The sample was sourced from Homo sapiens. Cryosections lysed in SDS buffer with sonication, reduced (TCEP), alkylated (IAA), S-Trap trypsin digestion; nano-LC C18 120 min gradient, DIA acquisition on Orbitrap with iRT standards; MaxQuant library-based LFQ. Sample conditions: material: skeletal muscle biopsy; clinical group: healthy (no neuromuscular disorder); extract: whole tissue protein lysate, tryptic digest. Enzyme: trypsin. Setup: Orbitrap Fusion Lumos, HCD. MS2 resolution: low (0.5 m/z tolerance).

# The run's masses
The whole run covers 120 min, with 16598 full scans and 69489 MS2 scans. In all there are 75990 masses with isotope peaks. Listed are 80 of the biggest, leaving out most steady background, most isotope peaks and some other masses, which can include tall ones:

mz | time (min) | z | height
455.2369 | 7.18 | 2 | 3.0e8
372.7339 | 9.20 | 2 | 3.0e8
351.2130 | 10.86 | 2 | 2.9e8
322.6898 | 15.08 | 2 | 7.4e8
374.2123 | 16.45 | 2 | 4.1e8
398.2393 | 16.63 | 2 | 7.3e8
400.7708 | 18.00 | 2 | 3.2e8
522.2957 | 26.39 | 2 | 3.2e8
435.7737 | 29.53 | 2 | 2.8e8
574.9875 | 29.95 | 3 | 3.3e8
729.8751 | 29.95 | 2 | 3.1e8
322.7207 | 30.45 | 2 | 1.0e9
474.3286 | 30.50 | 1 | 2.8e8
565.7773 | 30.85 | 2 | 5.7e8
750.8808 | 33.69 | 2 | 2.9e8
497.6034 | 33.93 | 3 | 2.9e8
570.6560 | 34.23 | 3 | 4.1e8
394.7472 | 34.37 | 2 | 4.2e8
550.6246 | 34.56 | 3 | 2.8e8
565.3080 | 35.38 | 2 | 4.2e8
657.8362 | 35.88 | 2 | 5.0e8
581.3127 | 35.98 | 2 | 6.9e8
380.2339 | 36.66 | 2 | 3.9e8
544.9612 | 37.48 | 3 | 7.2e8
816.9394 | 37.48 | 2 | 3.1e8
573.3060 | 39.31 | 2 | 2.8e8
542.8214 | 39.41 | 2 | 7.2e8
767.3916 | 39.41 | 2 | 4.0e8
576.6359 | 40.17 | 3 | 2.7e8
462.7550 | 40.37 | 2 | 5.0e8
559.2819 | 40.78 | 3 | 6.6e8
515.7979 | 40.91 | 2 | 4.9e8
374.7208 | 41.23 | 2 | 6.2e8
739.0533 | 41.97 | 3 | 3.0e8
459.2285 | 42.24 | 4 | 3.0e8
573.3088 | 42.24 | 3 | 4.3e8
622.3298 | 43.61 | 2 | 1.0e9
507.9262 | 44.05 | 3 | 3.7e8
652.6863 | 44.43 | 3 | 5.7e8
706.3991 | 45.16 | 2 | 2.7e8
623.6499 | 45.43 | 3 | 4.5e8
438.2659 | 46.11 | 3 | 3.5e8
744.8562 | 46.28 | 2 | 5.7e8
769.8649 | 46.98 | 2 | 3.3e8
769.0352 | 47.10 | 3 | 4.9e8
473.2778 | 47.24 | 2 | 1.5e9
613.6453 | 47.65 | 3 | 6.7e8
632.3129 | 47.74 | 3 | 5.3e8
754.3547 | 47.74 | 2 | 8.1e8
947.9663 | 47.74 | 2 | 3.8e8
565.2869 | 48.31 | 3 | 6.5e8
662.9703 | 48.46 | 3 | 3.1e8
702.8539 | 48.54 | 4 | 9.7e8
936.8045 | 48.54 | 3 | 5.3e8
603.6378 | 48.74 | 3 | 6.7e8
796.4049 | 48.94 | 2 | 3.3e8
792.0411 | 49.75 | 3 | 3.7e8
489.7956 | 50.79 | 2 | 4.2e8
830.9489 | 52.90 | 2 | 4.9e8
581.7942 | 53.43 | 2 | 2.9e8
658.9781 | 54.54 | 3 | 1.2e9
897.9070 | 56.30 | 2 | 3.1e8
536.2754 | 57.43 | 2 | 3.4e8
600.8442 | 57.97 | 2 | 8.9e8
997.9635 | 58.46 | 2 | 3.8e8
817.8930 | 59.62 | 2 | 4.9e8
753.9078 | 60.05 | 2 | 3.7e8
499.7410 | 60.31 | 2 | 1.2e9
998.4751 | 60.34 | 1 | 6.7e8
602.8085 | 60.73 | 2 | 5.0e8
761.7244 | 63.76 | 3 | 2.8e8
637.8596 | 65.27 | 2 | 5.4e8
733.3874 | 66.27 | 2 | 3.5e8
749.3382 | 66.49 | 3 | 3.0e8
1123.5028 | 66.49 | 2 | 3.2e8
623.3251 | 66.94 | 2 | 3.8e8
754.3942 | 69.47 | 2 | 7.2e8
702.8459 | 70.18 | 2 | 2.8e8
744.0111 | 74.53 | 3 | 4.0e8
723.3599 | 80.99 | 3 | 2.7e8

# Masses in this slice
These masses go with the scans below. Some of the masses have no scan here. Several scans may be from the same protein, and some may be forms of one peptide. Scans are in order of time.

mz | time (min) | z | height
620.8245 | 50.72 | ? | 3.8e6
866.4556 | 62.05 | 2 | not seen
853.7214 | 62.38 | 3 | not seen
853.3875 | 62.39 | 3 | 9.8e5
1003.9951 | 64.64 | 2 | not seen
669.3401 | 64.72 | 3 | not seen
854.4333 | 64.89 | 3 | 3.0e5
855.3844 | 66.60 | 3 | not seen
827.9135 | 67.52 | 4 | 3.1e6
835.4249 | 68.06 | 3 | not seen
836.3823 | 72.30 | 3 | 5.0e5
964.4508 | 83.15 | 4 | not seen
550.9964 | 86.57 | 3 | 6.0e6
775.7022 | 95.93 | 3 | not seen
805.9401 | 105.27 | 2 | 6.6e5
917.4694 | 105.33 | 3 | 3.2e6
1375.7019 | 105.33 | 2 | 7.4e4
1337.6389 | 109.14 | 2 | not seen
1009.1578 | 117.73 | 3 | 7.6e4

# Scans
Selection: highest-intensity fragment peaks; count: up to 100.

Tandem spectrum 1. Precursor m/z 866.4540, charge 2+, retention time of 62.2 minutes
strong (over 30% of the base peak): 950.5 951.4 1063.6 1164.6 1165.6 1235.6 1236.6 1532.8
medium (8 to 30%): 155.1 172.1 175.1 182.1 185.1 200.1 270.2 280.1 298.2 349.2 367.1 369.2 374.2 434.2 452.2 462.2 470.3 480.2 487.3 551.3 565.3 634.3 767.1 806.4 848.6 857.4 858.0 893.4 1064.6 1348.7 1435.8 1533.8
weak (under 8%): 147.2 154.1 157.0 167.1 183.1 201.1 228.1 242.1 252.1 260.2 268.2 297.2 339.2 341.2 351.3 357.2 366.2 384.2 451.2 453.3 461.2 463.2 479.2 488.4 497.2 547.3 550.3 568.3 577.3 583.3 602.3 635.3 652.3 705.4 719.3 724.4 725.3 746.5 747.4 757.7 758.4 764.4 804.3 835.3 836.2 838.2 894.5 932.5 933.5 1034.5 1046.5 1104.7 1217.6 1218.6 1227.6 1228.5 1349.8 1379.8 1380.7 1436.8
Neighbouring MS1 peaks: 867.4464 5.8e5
Matched peaks: 147.2 y1 +K; 260.2 y2 +L; 374.2 y3 +N; 487.3 y4 +L; 602.3 y5 +D; 705.4 y6 +C; 806.4 y7 +T; 893.4 y8 +S; 950.5 y9 +G; 1063.6 y10 +I; 1164.6 y11 +T; 1235.6 y12 +A; 1348.7 y13 +I; 1435.8 y14 +S; 1532.8 y15 +P; 767.1 y15²⁺; 200.1 b2 +QA; 297.2 b3 +P; 384.2 b4 +S; 497.2 b5 +I; 568.3 b6 +A; 242.1 y2-H2O; 357.2 y3-NH3; 470.3 y4-NH3; 932.5 y9-H2O; 1046.5 y10-NH3; 182.1 b2-H2O; 280.1 b3-NH3; 366.2 b4-H2O; 367.1 b4-NH3; 479.2 b5-H2O; 480.2 b5-NH3; 550.3 b6-H2O; 551.3 b6-NH3; 652.3 b7-NH3; 764.4 b8-H2O; 1227.6 b13-H2O; 1228.5 b13-NH3; 172.1 a2; 857.4 p-H2O²⁺; 488.4 y4+i; 894.5 y8+i; 951.4 y9+i; 1064.6 y10+i; 1165.6 y11+i; 1236.6 y12+i; 1349.8 y13+i; 1436.8 y14+i; 1533.8 y15+i
Top candidate: QAPSIATIGSTCDLNLK
Certainty: firm
Protein: Filamin-C (FLNC, Q14315)

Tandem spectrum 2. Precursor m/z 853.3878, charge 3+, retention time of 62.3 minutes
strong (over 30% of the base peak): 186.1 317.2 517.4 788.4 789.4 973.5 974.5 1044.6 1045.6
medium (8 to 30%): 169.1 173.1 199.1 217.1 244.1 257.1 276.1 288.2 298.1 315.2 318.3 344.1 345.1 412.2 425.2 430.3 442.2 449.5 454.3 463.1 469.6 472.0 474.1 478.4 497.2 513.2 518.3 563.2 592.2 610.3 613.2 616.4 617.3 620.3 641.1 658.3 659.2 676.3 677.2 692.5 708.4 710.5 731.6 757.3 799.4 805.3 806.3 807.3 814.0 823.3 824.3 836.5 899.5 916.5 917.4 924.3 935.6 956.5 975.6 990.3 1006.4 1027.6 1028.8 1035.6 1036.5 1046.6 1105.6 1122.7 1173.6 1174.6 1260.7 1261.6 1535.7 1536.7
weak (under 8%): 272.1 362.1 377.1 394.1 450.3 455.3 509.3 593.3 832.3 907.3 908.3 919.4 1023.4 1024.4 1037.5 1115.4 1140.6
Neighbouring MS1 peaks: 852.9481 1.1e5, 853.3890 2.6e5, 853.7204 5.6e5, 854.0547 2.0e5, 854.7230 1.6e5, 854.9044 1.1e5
Matched peaks: 317.2 y3 +GIK; 430.3 y4 +I; 517.4 y5 +S; 616.4 y6 +V; 788.4 y8 +GD; 916.5 y9 +Q; 973.5 y10 +G; 1044.6 y11 +A; 1173.6 y12 +E; 1260.7 y13 +S; 1535.7 y15 +DC(+57.02); 1122.7 y21²⁺; 186.1 b2 +AN; 315.2 b3 +E; 412.2 b4 +P; 513.2 b5 +T; 676.3 b6 +Y; 823.3 b7 +F; 924.3 b8 +T; 899.5 y9-NH3; 956.5 y10-NH3; 169.1 b2-NH3; 298.1 b3-NH3; 394.1 b4-H2O; 658.3 b6-H2O; 805.3 b7-H2O; 806.3 b7-NH3; 907.3 b8-NH3; 518.3 y5+i; 789.4 y8+i; 917.4 y9+i; 974.5 y10+i; 1045.6 y11+i; 1174.6 y12+i; 1261.6 y13+i
Top candidate: ANEPTYFTVDC(+57.02)SEAGQGDVSIGIK
Certainty: good
Protein: Filamin-C (FLNC, Q14315)

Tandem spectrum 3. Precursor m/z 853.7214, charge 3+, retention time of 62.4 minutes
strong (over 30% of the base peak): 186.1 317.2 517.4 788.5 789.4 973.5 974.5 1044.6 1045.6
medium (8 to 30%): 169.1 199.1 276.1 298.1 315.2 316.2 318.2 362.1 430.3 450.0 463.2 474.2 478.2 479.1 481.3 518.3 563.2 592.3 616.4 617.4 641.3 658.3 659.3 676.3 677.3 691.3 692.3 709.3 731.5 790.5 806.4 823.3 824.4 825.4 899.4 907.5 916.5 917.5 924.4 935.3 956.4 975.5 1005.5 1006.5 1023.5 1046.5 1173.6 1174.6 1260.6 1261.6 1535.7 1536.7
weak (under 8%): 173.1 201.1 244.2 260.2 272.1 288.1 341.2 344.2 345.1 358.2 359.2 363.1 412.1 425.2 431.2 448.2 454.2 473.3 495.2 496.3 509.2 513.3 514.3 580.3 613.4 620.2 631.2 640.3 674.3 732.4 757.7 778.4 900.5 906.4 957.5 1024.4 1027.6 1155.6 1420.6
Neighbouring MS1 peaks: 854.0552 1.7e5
Against scan 2, the neutral mass is about 1.00 Da heavier. The peaks in common include scan 2's b6, b7, b8, y3, y4, y5, y6 and y8.
Matched peaks: 260.2 y2 +IK; 317.2 y3 +G; 430.3 y4 +I; 517.4 y5 +S; 616.4 y6 +V; 731.5 y7 +D; 788.5 y8 +G; 917.5 y9 +Q(+0.98); 974.5 y10 +G; 1045.6 y11 +A; 631.2 y13²⁺ +SE; 186.1 b2 +AN; 315.2 b3 +E; 513.3 b5 +PT; 676.3 b6 +Y; 823.3 b7 +F; 924.4 b8 +T; 1023.5 b9 +V; 899.4 y9-H2O; 956.4 y10-H2O; 1027.6 y11-H2O; 169.1 b2-NH3; 298.1 b3-NH3; 495.2 b5-H2O; 496.3 b5-NH3; 658.3 b6-H2O; 659.3 b6-NH3; 806.4 b7-NH3; 907.5 b8-NH3; 1005.5 b9-H2O; 1006.5 b9-NH3; 431.2 y4+i; 518.3 y5+i; 617.4 y6+i; 677.3 b6+i; 732.4 y7+i; 789.4 y8+i; 975.5 y10+i; 1046.5 y11+i
Top candidate: ANEPTYFTVDC(+57.02)SEAGQ(+0.98)GDVSIGIK
Certainty: fair
Other candidates: ANEPTYFTVDC(+57.02)SEAGQGDVSIGIK with an M+1 precursor [speculative]
The extra dalton could be deamidation or an isotope peak.
Protein: Filamin-C (FLNC, Q14315)

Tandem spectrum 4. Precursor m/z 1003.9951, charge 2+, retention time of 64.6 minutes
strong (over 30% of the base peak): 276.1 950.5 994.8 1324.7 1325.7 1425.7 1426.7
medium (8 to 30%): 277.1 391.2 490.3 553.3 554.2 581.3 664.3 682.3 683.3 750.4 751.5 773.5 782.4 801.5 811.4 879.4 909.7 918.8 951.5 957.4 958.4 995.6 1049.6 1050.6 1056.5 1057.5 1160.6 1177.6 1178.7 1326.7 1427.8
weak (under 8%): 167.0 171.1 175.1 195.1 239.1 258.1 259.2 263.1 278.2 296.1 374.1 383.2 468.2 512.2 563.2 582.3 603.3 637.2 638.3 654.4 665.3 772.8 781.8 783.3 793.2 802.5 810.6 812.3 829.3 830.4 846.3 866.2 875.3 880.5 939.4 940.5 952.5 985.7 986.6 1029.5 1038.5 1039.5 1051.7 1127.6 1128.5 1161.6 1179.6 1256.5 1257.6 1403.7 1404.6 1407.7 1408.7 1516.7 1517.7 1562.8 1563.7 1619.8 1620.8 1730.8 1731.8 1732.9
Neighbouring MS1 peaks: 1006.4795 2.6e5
Matched peaks: 175.1 y1 +R; 276.1 y2 +T; 391.2 y3 +D; 490.3 y4 +V; 603.3 y5 +I; 750.4 y6 +F; 879.4 y7 +E; 950.5 y8 +A; 1049.6 y9 +V; 1177.6 y10 +Q; 1324.7 y11 +F; 1425.7 y12 +T; 1562.8 y13 +H; 1619.8 y14 +G; 918.8 y16²⁺ +SE; 171.1 b2 +GL; 258.1 b3 +S; 581.3 b6 +EGH; 682.3 b7 +T; 829.3 b8 +F; 957.4 b9 +Q; 1056.5 b10 +V; 1127.6 b11 +A; 1256.5 b12 +E; 1403.7 b13 +F; 1516.7 b14 +I; 1730.8 b16 +VD; 374.1 y3-NH3; 1160.6 y10-NH3; 1407.7 y12-H2O; 1408.7 y12-NH3; 1731.8 y15-NH3; 909.7 y16-H2O²⁺; 563.2 b6-H2O; 664.3 b7-H2O; 811.4 b8-H2O; 939.4 b9-H2O; 1038.5 b10-H2O; 553.3 a6; 654.4 a7; 994.8 p-H2O²⁺; 582.3 b6+i; 683.3 b7+i; 830.4 b8+i; 880.5 y7+i; 951.5 y8+i; 958.4 b9+i; 1050.6 y9+i; 1128.5 b11+i; 1161.6 y10-NH3+i; 1178.7 y10+i; 1257.6 b12+i; 1325.7 y11+i; 1563.7 y13+i; 1732.9 y15-NH3+i
Top candidate: GLSEGHTFQVAEFIVDTR with an M+1 precursor
Certainty: speculative
Other candidates: GLSEGHTFQ(+0.98)VAEFIVDTR [speculative]
The extra dalton could be deamidation or an isotope peak.
Protein: Filamin-C (FLNC, Q14315), if the peptide is right

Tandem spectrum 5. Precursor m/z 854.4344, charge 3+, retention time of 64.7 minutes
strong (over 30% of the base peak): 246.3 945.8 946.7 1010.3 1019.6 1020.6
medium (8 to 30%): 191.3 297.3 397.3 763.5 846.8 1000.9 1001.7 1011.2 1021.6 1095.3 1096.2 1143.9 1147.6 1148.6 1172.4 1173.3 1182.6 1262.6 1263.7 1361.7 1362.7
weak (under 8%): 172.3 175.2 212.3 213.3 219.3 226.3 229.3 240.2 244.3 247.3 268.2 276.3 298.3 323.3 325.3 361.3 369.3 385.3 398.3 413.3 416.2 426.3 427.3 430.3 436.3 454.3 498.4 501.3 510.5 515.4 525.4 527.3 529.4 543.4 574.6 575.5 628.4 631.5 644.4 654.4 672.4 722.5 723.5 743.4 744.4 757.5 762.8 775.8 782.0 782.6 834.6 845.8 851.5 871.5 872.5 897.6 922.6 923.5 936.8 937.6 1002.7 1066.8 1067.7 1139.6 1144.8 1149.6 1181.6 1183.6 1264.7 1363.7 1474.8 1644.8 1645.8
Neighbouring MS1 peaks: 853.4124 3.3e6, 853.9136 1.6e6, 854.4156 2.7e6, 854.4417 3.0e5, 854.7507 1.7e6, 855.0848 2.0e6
Matched peaks: 175.2 y1 +R; 246.3 y2 +A; 361.3 y3 +D; 722.5 y6 +FTI; 851.5 y7 +E; 922.6 y8 +A; 1019.6 y9 +P; 1147.6 y10 +K; 1262.6 y11 +D; 1361.7 y12 +V; 1474.8 y13 +I; 945.8 y17²⁺; 1010.3 y18²⁺ +E; 1095.3 y20²⁺ +GL; 1143.9 y21²⁺ +P; 1172.4 y22²⁺ +G; 219.3 b2 +AF; 276.3 b3 +G; 430.3 b5 +PG; 543.4 b6 +L; 1000.9 y18-H2O²⁺; 525.4 b6-H2O; 654.4 b7-H2O; 1182.6 b12-H2O; 191.3 a2; 846.8 y15²⁺ or b17-H2O²⁺; 723.5 y6+i; 923.5 y8+i; 1020.6 y9+i; 1148.6 y10+i; 1183.6 b12-H2O+i; 1263.7 y11+i; 1362.7 y12+i
Top candidate: AFGPGLEPTGC(+57.02)IVDKPAEFTIDAR
Certainty: good
Protein: Filamin-C (FLNC, Q14315)

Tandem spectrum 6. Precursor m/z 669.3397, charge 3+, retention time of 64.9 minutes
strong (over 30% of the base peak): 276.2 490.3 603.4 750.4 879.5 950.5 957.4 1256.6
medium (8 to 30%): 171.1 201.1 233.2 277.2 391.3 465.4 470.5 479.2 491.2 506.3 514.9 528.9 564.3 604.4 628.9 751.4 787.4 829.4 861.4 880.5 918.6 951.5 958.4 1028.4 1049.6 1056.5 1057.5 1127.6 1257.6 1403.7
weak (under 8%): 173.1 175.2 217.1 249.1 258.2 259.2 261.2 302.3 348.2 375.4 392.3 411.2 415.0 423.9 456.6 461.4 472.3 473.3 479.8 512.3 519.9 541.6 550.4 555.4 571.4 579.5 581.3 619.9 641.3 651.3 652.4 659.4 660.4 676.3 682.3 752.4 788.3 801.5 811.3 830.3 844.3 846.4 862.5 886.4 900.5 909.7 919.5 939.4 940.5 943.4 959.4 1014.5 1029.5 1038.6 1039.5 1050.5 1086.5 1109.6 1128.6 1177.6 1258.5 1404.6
Matched peaks: 175.2 y1 +R; 276.2 y2 +T; 391.3 y3 +D; 490.3 y4 +V; 603.4 y5 +I; 750.4 y6 +F; 879.5 y7 +E; 950.5 y8 +A; 1049.6 y9 +V; 1177.6 y10 +Q; 918.6 y16²⁺; 171.1 b2 +GL; 581.3 b6; 682.3 b7 +T; 829.4 b8 +F; 957.4 b9 +Q; 479.2 b9²⁺; 1056.5 b10 +V; 528.9 b10²⁺; 1127.6 b11 +A; 564.3 b11²⁺; 1256.6 b12 +E; 628.9 b12²⁺; 1403.7 b13 +F; 472.3 y4-H2O; 473.3 y4-NH3; 861.4 y7-H2O; 939.4 b9-H2O; 1039.5 b10-NH3; 1109.6 b11-H2O; 392.3 y3+i; 491.2 y4+i; 604.4 y5+i; 751.4 y6+i; 830.3 b8+i; 880.5 y7+i; 940.5 b9-H2O+i; 951.5 y8+i; 958.4 b9+i; 1050.5 y9+i; 1057.5 b10+i; 1128.6 b11+i; 1257.6 b12+i; 1404.6 b13+i
Top candidate: GLSEGHTFQVAEFIVDTR
Certainty: firm
Protein: Filamin-C (FLNC, Q14315)

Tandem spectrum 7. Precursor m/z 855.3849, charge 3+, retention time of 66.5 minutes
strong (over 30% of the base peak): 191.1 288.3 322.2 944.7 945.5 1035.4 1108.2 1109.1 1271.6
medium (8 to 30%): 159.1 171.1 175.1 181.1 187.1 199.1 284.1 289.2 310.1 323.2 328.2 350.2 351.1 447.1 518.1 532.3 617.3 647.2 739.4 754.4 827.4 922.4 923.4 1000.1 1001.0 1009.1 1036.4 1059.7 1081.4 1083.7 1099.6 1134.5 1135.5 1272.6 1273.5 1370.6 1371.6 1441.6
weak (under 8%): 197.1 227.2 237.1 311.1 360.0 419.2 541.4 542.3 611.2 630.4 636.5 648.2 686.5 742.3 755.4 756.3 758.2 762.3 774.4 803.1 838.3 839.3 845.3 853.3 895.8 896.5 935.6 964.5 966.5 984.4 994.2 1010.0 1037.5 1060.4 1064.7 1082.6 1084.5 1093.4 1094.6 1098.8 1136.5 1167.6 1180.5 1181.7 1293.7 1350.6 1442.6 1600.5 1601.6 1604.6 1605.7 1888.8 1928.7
Matched peaks: 175.1 y1 +R; 288.3 y2 +I; 532.3 y4 +ED; 762.3 y6 +DD; 922.4 y7 +C(+57.02); 1035.4 y8 +I; 1134.5 y9 +V; 1271.6 y10 +H; 636.5 y10²⁺; 1370.6 y11 +V; 1441.6 y12 +A; 1604.6 y13 +Y; 803.1 y13²⁺; 944.7 y16²⁺ +PGE; 1009.1 y17²⁺ +E; 1059.7 y18²⁺ +T; 1108.2 y19²⁺ +P; 350.2 b2 +YW; 447.1 b3 +P; 774.4 b6 +TEP; 1293.7 b11; 1081.4 b18²⁺; 935.6 y16-H2O²⁺; 1000.1 y17-H2O²⁺; 322.2 a2; 419.2 a3; 647.2 y5 or b11²⁺; 159.1 immonium W; 351.1 b2+i; 923.4 y7+i; 1036.4 y8+i; 1135.5 y9+i; 1272.6 y10+i; 1371.6 y11+i; 1442.6 y12+i; 1605.7 y13+i
Top candidate: YWPTEPGEYAVHVIC(+57.02)DDEDIR
Certainty: firm
Protein: Filamin-C (FLNC, Q14315)

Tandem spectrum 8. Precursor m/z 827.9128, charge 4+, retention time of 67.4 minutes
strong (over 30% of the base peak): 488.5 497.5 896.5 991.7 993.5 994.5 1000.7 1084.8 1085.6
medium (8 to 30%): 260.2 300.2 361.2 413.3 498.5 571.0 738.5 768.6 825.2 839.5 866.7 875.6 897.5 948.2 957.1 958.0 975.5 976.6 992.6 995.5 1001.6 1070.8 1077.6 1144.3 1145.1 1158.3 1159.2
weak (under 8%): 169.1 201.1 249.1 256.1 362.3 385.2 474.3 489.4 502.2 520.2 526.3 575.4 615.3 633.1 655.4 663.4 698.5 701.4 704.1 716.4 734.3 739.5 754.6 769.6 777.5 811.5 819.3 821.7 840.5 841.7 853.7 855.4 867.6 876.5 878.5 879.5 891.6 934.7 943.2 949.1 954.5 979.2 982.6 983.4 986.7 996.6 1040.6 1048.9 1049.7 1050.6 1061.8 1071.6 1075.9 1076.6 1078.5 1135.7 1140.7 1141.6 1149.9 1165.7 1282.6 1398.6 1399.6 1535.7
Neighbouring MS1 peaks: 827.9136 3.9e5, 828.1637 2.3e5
Matched peaks: 260.2 y2 +IK; 361.2 y3 +T; 474.3 y4 +I; 575.4 y5 +T; 738.5 y6 +Y; 839.5 y7 +T; 896.5 y8 +G; 993.5 y9 +P; 497.5 y9²⁺; 1140.7 y10 +F; 571.0 y10²⁺; 201.1 b2 +AE; 300.2 b3 +V; 413.3 b4 +L; 526.3 b5 +I; 663.4 b6 +H; 777.5 b7 +N; 891.6 b8 +N; 1077.6 b10 +AD; 1398.6 b13 +GTY; 1535.7 b14 +H; 768.6 b14²⁺; 825.2 b15²⁺ +I; 875.6 b16²⁺ +T; 957.1 b17²⁺ +Y; 1000.7 b18²⁺ +S; 1084.8 b20²⁺ +PA; 1158.3 b21²⁺ +F; 975.5 y9-H2O; 866.7 b16-H2O²⁺; 948.2 b17-H2O²⁺; 991.7 b18-H2O²⁺; 739.5 y6+i; 840.5 y7+i; 897.5 y8+i; 994.5 y9+i; 1078.5 b10+i; 1141.6 y10+i; 1399.6 b13+i
Top candidate: AEVLIHNNADGTYHITYSPAFPGTYTITIK with an M+1 precursor
Certainty: tentative
Other candidates: AEVLIHNN(+0.98)ADGTYHITYSPAFPGTYTITIK [speculative]
The extra dalton could be deamidation or an isotope peak.
Protein: Filamin-C (FLNC, Q14315), if the peptide is right

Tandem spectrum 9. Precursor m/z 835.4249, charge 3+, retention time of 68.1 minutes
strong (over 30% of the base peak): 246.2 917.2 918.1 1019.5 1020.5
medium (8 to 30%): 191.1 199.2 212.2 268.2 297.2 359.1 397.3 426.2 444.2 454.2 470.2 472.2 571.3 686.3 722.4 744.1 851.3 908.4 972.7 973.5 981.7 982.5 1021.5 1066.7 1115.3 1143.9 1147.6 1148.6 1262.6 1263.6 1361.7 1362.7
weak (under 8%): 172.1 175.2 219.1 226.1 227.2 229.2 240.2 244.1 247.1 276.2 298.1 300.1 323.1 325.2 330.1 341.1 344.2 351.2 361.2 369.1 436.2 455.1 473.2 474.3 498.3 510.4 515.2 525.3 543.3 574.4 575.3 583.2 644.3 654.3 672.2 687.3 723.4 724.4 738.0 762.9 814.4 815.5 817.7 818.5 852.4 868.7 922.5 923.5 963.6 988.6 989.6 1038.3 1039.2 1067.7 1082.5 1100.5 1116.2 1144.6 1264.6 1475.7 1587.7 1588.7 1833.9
Against scan 5, this peptide measures about 57.03 Da lighter. The peaks in common include scan 5's y3, y6, y7, y8, y9, y10, y11 and y12. Moved by the same mass, divided by the ion's charge: scan 5's y17²⁺ to 917.2, y18²⁺ to 981.7, y20²⁺ to 1066.7, y21²⁺ to 1115.3, y22²⁺ to 1143.9.
Matched peaks: 175.2 y1 +R; 246.2 y2 +A; 361.2 y3 +D; 722.4 y6 +FTI; 851.3 y7 +E; 426.2 y7²⁺; 922.5 y8 +A; 1019.5 y9 +P; 510.4 y9²⁺; 1147.6 y10 +K; 574.4 y10²⁺; 1262.6 y11 +D; 1361.7 y12 +V; 868.7 y16²⁺; 917.2 y17²⁺ +P; 981.7 y18²⁺ +E; 1066.7 y20²⁺ +GL; 1115.3 y21²⁺ +P; 1143.9 y22²⁺ +G; 219.1 b2 +AF; 276.2 b3 +G; 543.3 b6 +PGL; 672.2 b7 +E; 344.2 y3-NH3; 525.3 b6-H2O; 191.1 a2; 908.4 y17-NH3²⁺ or y17-H2O²⁺; 723.4 y6+i; 923.5 y8+i; 1020.5 y9+i; 1148.6 y10+i; 1263.6 y11+i; 1362.7 y12+i
Top candidate: AFGPGLEPTGCIVDKPAEFTIDAR
Certainty: firm
Protein: Filamin-C (FLNC, Q14315)

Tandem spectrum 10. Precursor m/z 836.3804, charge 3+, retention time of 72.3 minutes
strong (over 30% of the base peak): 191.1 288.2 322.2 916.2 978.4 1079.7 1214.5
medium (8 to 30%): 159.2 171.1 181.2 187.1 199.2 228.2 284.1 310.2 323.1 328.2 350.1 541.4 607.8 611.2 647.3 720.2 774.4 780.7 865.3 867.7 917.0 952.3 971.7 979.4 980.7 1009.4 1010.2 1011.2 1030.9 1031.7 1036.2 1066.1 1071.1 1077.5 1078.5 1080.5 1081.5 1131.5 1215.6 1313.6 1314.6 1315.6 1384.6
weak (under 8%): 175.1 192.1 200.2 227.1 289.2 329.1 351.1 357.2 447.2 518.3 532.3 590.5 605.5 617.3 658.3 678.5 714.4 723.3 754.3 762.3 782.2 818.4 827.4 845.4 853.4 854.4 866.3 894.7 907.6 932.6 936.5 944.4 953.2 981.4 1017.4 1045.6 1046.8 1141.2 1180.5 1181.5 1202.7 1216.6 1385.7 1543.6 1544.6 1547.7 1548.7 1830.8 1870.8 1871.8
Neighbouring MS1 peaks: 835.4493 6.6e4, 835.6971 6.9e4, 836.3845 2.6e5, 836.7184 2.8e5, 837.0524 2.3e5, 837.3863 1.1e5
Compared with scan 7, the neutral mass is about 57.01 Da lighter. Shared peaks include scan 7's b2, b3, y1, y2, y4 and y6. Shifted by that mass, divided by the ion's charge: that scan's y7 to 865.3, y8 to 978.4, y9 to 1077.5, y10 to 1214.5, y10²⁺ to 607.8.
Matched peaks: 175.1 y1 +R; 288.2 y2 +I; 532.3 y4 +ED; 647.3 y5 +D; 762.3 y6 +D; 865.3 y7 +C; 978.4 y8 +I; 1077.5 y9 +V; 1214.5 y10 +H; 607.8 y10²⁺; 1313.6 y11 +V; 1384.6 y12 +A; 1547.7 y13 +Y; 867.7 y15²⁺ +GE; 1830.8 y16 +P; 916.2 y16²⁺; 611.2 y16³⁺; 980.7 y17²⁺ +E; 1030.9 y18²⁺ +T; 1079.7 y19²⁺ +P; 720.2 y19³⁺; 350.1 b2 +YW; 447.2 b3 +P; 971.7 y17-H2O²⁺; 322.2 a2; 774.4 b6 or y13²⁺; 159.2 immonium W; 351.1 b2+i; 866.3 y7+i; 979.4 y8+i; 1078.5 y9+i; 1215.6 y10+i; 1314.6 y11+i; 1385.7 y12+i; 1548.7 y13+i
Top candidate: YWPTEPGEYAVHVICDDEDIR
Certainty: firm
Protein: Filamin-C (FLNC, Q14315)

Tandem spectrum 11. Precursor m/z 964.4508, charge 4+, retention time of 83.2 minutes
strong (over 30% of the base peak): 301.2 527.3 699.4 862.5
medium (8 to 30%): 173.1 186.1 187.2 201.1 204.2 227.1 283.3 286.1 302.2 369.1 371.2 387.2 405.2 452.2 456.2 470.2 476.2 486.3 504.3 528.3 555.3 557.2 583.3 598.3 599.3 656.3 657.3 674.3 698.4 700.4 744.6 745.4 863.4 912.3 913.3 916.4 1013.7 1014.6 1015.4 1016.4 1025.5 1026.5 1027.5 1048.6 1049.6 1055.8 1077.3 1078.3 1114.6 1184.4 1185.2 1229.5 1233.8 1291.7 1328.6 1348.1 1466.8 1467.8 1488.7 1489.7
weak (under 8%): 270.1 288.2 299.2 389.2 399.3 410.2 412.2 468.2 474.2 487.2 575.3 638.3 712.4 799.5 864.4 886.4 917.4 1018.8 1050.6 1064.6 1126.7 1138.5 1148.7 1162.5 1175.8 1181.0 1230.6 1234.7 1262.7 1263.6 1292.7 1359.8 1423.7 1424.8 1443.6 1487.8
Matched peaks: 204.2 y2 +GK; 301.2 y3 +P; 527.3 y5 +PE; 598.3 y6 +A; 699.4 y7 +T; 862.5 y8 +Y; 1025.5 y9 +Y; 1138.5 y10 +I; 1077.3 y19²⁺; 1126.7 y20²⁺ +V; 1184.4 y21²⁺ +D; 1233.8 y22²⁺ +V; 201.1 b2 +VT; 405.2 b4 +CT; 504.3 b5 +V; 1488.7 b15; 186.1 y2-H2O; 412.2 y4-H2O; 286.1 b3-H2O; 387.2 b4-H2O; 486.3 b5-H2O; 674.3 b7-H2O; 886.4 b9-H2O; 173.1 a2; 476.2 a5; 487.2 b5-H2O+i; 528.3 y5+i; 599.3 y6+i; 700.4 y7+i; 863.4 y8+i; 1026.5 y9+i; 1489.7 b15+i
Top candidate: VTCTVSTPDGAELDVDVVENHDGTFDIYYTAPEPGK
Certainty: firm
Protein: Filamin-C (FLNC, Q14315)

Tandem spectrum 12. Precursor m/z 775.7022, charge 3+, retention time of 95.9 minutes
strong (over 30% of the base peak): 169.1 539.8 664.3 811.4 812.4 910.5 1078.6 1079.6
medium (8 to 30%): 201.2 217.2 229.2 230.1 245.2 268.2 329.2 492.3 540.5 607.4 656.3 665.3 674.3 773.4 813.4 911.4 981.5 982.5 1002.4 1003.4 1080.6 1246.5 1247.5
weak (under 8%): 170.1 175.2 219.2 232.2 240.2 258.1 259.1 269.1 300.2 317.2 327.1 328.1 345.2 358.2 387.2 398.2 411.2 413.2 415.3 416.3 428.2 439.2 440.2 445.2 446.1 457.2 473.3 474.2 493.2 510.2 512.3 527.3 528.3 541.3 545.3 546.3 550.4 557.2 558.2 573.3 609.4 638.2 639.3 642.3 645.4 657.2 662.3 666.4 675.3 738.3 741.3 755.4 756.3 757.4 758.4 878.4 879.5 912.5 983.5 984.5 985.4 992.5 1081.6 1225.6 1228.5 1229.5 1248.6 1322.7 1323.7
Matched peaks: 175.2 y1 +R; 232.2 y2 +G; 345.2 y3 +L; 492.3 y4 +F; 607.4 y5 +D; 664.3 y6 +G; 811.4 y7 +F; 910.5 y8 +V; 981.5 y9 +A; 1078.6 y10 +P; 539.8 y10²⁺; 1225.6 y11 +F; 1322.7 y12 +P; 229.2 b2 +VE; 358.2 b3 +E; 445.2 b4 +S; 674.3 b6 +TQ; 773.4 b7 +V; 1002.4 b10 +GGD; 1246.5 b12 +PF; 757.4 b15²⁺ +PAV; 474.2 y4-H2O; 656.3 b6-H2O; 755.4 b7-H2O; 1228.5 b12-H2O; 201.2 a2; 493.2 y4+i; 665.3 y6+i; 675.3 b6+i; 812.4 y7+i; 911.4 y8+i; 982.5 y9+i; 1003.4 b10+i; 1079.6 y10+i; 1247.5 b12+i; 1323.7 y12+i
Top candidate: VEESTQVGGDPFPAVFGDFLGR with an M+1 precursor
Certainty: fair
Protein: Filamin-C (FLNC, Q14315), if the peptide is right

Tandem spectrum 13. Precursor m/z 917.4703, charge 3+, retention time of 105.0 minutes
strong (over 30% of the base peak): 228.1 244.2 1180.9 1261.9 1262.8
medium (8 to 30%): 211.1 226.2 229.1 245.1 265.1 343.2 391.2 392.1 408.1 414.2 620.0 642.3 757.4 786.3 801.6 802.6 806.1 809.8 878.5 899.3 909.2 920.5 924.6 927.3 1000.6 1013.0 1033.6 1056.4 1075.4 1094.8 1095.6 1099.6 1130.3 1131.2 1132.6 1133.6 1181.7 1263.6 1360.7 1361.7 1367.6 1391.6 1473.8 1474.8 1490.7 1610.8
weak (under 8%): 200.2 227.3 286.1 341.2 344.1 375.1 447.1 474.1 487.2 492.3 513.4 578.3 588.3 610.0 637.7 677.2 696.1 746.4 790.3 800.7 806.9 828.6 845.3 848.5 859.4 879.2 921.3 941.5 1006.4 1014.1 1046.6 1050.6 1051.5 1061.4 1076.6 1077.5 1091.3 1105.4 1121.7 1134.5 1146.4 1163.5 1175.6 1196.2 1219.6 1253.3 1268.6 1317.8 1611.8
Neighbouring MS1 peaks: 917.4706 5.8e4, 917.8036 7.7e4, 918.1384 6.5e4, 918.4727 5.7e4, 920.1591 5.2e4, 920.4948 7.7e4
Matched peaks: 244.2 y2 +PK; 343.2 y3 +V; 414.2 y4 +A; 513.4 y5 +V; 642.3 y6 +E; 757.4 y7 +D; 920.5 y8 +Y; 1033.6 y9 +L; 1132.6 y10 +V; 1360.7 y12 +VE; 1473.8 y13 +L; 1610.8 y14 +H; 806.1 y14²⁺; 1013.0 y18²⁺; 1094.8 y19²⁺ +Y; 1130.3 y20²⁺ +A; 1180.9 y21²⁺ +T; 1261.9 y22²⁺ +Y; 228.1 b2 +VQ; 391.2 b3 +Y; 492.3 b4 +T; 809.8 b14²⁺; 859.4 b15²⁺ +V; 226.2 y2-H2O; 211.1 b2-NH3; 474.1 b4-H2O; 200.2 a2; 921.3 y8+i; 1361.7 y12+i; 1474.8 y13+i; 1611.8 y14+i
Top candidate: VQYTAYEEGVHLVEVLYDEVAVPK
Certainty: firm
Protein: Filamin-C (FLNC, Q14315)

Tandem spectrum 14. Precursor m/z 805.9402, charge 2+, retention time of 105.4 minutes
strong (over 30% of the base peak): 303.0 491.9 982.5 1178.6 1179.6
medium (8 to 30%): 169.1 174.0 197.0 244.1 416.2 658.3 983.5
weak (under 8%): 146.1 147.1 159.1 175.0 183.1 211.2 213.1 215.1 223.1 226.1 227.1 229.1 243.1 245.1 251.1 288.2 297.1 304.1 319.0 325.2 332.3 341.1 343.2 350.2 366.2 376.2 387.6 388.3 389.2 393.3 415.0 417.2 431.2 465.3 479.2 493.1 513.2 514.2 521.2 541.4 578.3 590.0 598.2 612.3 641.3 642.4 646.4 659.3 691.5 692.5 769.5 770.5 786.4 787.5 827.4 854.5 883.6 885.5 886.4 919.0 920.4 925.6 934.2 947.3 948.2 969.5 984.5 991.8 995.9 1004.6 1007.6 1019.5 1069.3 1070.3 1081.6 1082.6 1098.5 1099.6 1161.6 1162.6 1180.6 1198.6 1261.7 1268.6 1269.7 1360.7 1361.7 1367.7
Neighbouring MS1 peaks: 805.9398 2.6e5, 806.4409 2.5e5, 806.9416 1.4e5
Relative to scan 13, this peptide measures about 1139.52 Da lighter. Shared peaks include scan 13's y2, y5 and y12.
Matched peaks: 244.1 y2 +PK; 513.2 y5 +VAV; 1360.7 y12; 251.1 b2 +HL; 578.3 b5 +VEV; 691.5 b6 +L; 1098.5 b9 +YDE; 226.1 y2-H2O; 325.2 y3-H2O; 332.3 b3-H2O; 223.1 a2; 514.2 y5+i; 692.5 b6+i; 1099.6 b9+i; 1361.7 y12+i
Top candidate: HLVEVLYDEVAVPK
Certainty: firm
Protein: Filamin-C (FLNC, Q14315)

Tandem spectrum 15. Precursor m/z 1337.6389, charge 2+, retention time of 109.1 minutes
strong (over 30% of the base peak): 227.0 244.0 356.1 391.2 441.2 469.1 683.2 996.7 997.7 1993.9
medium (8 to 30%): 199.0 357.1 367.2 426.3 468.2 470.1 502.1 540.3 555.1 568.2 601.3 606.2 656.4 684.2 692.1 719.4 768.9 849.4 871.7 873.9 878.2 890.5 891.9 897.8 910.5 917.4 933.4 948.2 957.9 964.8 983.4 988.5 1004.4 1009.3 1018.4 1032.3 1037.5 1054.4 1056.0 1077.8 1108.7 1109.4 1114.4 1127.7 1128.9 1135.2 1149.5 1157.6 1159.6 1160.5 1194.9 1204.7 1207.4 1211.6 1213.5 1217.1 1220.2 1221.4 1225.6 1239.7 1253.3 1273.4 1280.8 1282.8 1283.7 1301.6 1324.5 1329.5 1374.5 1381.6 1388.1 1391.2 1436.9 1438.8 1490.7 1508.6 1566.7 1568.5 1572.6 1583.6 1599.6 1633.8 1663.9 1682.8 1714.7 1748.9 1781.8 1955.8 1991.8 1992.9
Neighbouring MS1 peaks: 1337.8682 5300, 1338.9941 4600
Matched peaks: 244.0 y2 +PK; 391.2 y3 +F; 606.2 y5 +SQ; 719.4 y6 +L; 983.4 y8 +TY; 1114.4 y9 +M; 1213.5 y10 +V; 1566.7 y13 +EHS; 1991.8 y17; 996.7 y17²⁺; 227.0 b2 +PE; 356.1 b3 +E; 469.1 b4 +I; 568.2 b5 +V; 683.2 b6 +D; 1374.5 b12; 1955.8 b17; 199.0 a2; 441.2 a4; 357.1 b3+i; 470.1 b4+i; 684.2 b6+i; 1992.9 y17+i
Top candidate: PEEIVDPNVDEHSVMTYLSQFPK
Certainty: firm
Protein: Filamin-C (FLNC, Q14315) (or a close relative)

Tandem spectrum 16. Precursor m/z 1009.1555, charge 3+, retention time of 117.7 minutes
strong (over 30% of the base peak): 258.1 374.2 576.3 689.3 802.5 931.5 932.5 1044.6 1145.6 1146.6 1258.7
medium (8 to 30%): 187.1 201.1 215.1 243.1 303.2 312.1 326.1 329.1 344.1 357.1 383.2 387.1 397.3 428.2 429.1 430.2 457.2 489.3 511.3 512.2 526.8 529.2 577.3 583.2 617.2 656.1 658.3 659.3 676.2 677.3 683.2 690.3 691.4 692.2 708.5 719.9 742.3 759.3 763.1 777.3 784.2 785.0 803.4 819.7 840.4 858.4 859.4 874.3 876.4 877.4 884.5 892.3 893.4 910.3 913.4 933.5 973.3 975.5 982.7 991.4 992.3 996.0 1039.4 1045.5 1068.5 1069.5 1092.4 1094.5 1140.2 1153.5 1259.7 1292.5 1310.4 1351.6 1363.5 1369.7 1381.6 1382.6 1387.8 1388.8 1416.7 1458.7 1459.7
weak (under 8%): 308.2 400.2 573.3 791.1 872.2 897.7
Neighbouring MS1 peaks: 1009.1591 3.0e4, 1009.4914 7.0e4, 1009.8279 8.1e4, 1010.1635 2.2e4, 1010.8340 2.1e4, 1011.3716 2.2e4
Matched peaks: 303.2 y3 +GVK; 374.2 y4 +A; 489.3 y5 +D; 576.3 y6 +S; 689.3 y7 +L; 802.5 y8 +I; 931.5 y9 +E; 1044.6 y10 +I; 1145.6 y11 +T; 573.3 y11²⁺; 1258.7 y12 +L; 1387.8 y13 +E; 1458.7 y14 +A; 357.1 b4; 428.2 b5 +A; 529.2 b6 +T; 777.3 b8 +FT; 876.4 b9 +V; 1094.5 b11 +DC; 1310.4 b13 +SE; 1381.6 b14 +A; 719.9 b15²⁺ +G; 784.2 b16²⁺ +E; 884.5 b18²⁺ +AE; 913.4 y9-H2O; 1369.7 y13-H2O; 658.3 b7-H2O; 759.3 b8-H2O; 1292.5 b13-H2O; 1363.5 b14-H2O; 258.1 a3; 329.1 a4; 400.2 a5; 1153.5 a12; 858.4 y17²⁺ or b9-H2O; 991.4 b10 or b20²⁺; 577.3 y6+i; 690.3 y7+i; 803.4 y8+i; 877.4 b9+i; 932.5 y9+i; 1045.5 y10+i; 1146.6 y11+i; 1259.7 y12+i; 1388.8 y13+i; 1459.7 y14+i
Top candidate: VGEAATFTVDCSEAGEAELTIEILSDAGVK
Certainty: firm
Protein: Filamin-C (FLNC, Q14315)

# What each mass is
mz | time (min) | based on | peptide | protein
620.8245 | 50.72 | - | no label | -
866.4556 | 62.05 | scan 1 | QAPSIATIGSTCDLNLK | FLNC
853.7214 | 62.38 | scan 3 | ANEPTYFTVDC(+57.02)SEAGQ(+0.98)GDVSIGIK (uncertain) | FLNC
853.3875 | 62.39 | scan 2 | ANEPTYFTVDC(+57.02)SEAGQGDVSIGIK | FLNC
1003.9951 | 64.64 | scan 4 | GLSEGHTFQVAEFIVDTR with an M+1 precursor (only a guess) | FLNC, if the peptide is right
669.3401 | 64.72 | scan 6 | GLSEGHTFQVAEFIVDTR | FLNC
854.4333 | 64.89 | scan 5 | AFGPGLEPTGC(+57.02)IVDKPAEFTIDAR | FLNC
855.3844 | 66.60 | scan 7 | YWPTEPGEYAVHVIC(+57.02)DDEDIR | FLNC
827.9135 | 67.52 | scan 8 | AEVLIHNNADGTYHITYSPAFPGTYTITIK with an M+1 precursor (only a guess) | FLNC, if the peptide is right
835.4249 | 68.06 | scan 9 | AFGPGLEPTGCIVDKPAEFTIDAR | FLNC
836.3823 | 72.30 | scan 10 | YWPTEPGEYAVHVICDDEDIR | FLNC
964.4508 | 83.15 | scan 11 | VTCTVSTPDGAELDVDVVENHDGTFDIYYTAPEPGK | FLNC
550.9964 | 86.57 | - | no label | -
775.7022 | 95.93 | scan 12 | VEESTQVGGDPFPAVFGDFLGR with an M+1 precursor (uncertain) | FLNC, if the peptide is right
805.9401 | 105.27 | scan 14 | HLVEVLYDEVAVPK | FLNC
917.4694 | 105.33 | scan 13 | VQYTAYEEGVHLVEVLYDEVAVPK | FLNC
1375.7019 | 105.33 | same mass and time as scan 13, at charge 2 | VQYTAYEEGVHLVEVLYDEVAVPK | FLNC
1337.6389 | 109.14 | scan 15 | PEEIVDPNVDEHSVMTYLSQFPK | FLNC (or a close relative)
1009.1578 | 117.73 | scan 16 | VGEAATFTVDCSEAGEAELTIEILSDAGVK | FLNC

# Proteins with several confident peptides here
- Scans 1, 2, 3, 5, 6, 7, 9, 10, 11, 13, 14, 15 and 16: 10 peptides of Filamin-C (FLNC, Q14315). These scans cover residues 237-259, 630-650, 672-695, 781-804, 1170-1199, 1314-1337, 1678-1713, 2050-2067 and 2143-2159 of its 2725 residues. 1 of the peptides could also come from a close relative. Scans 4, 8 and 12 may belong here too.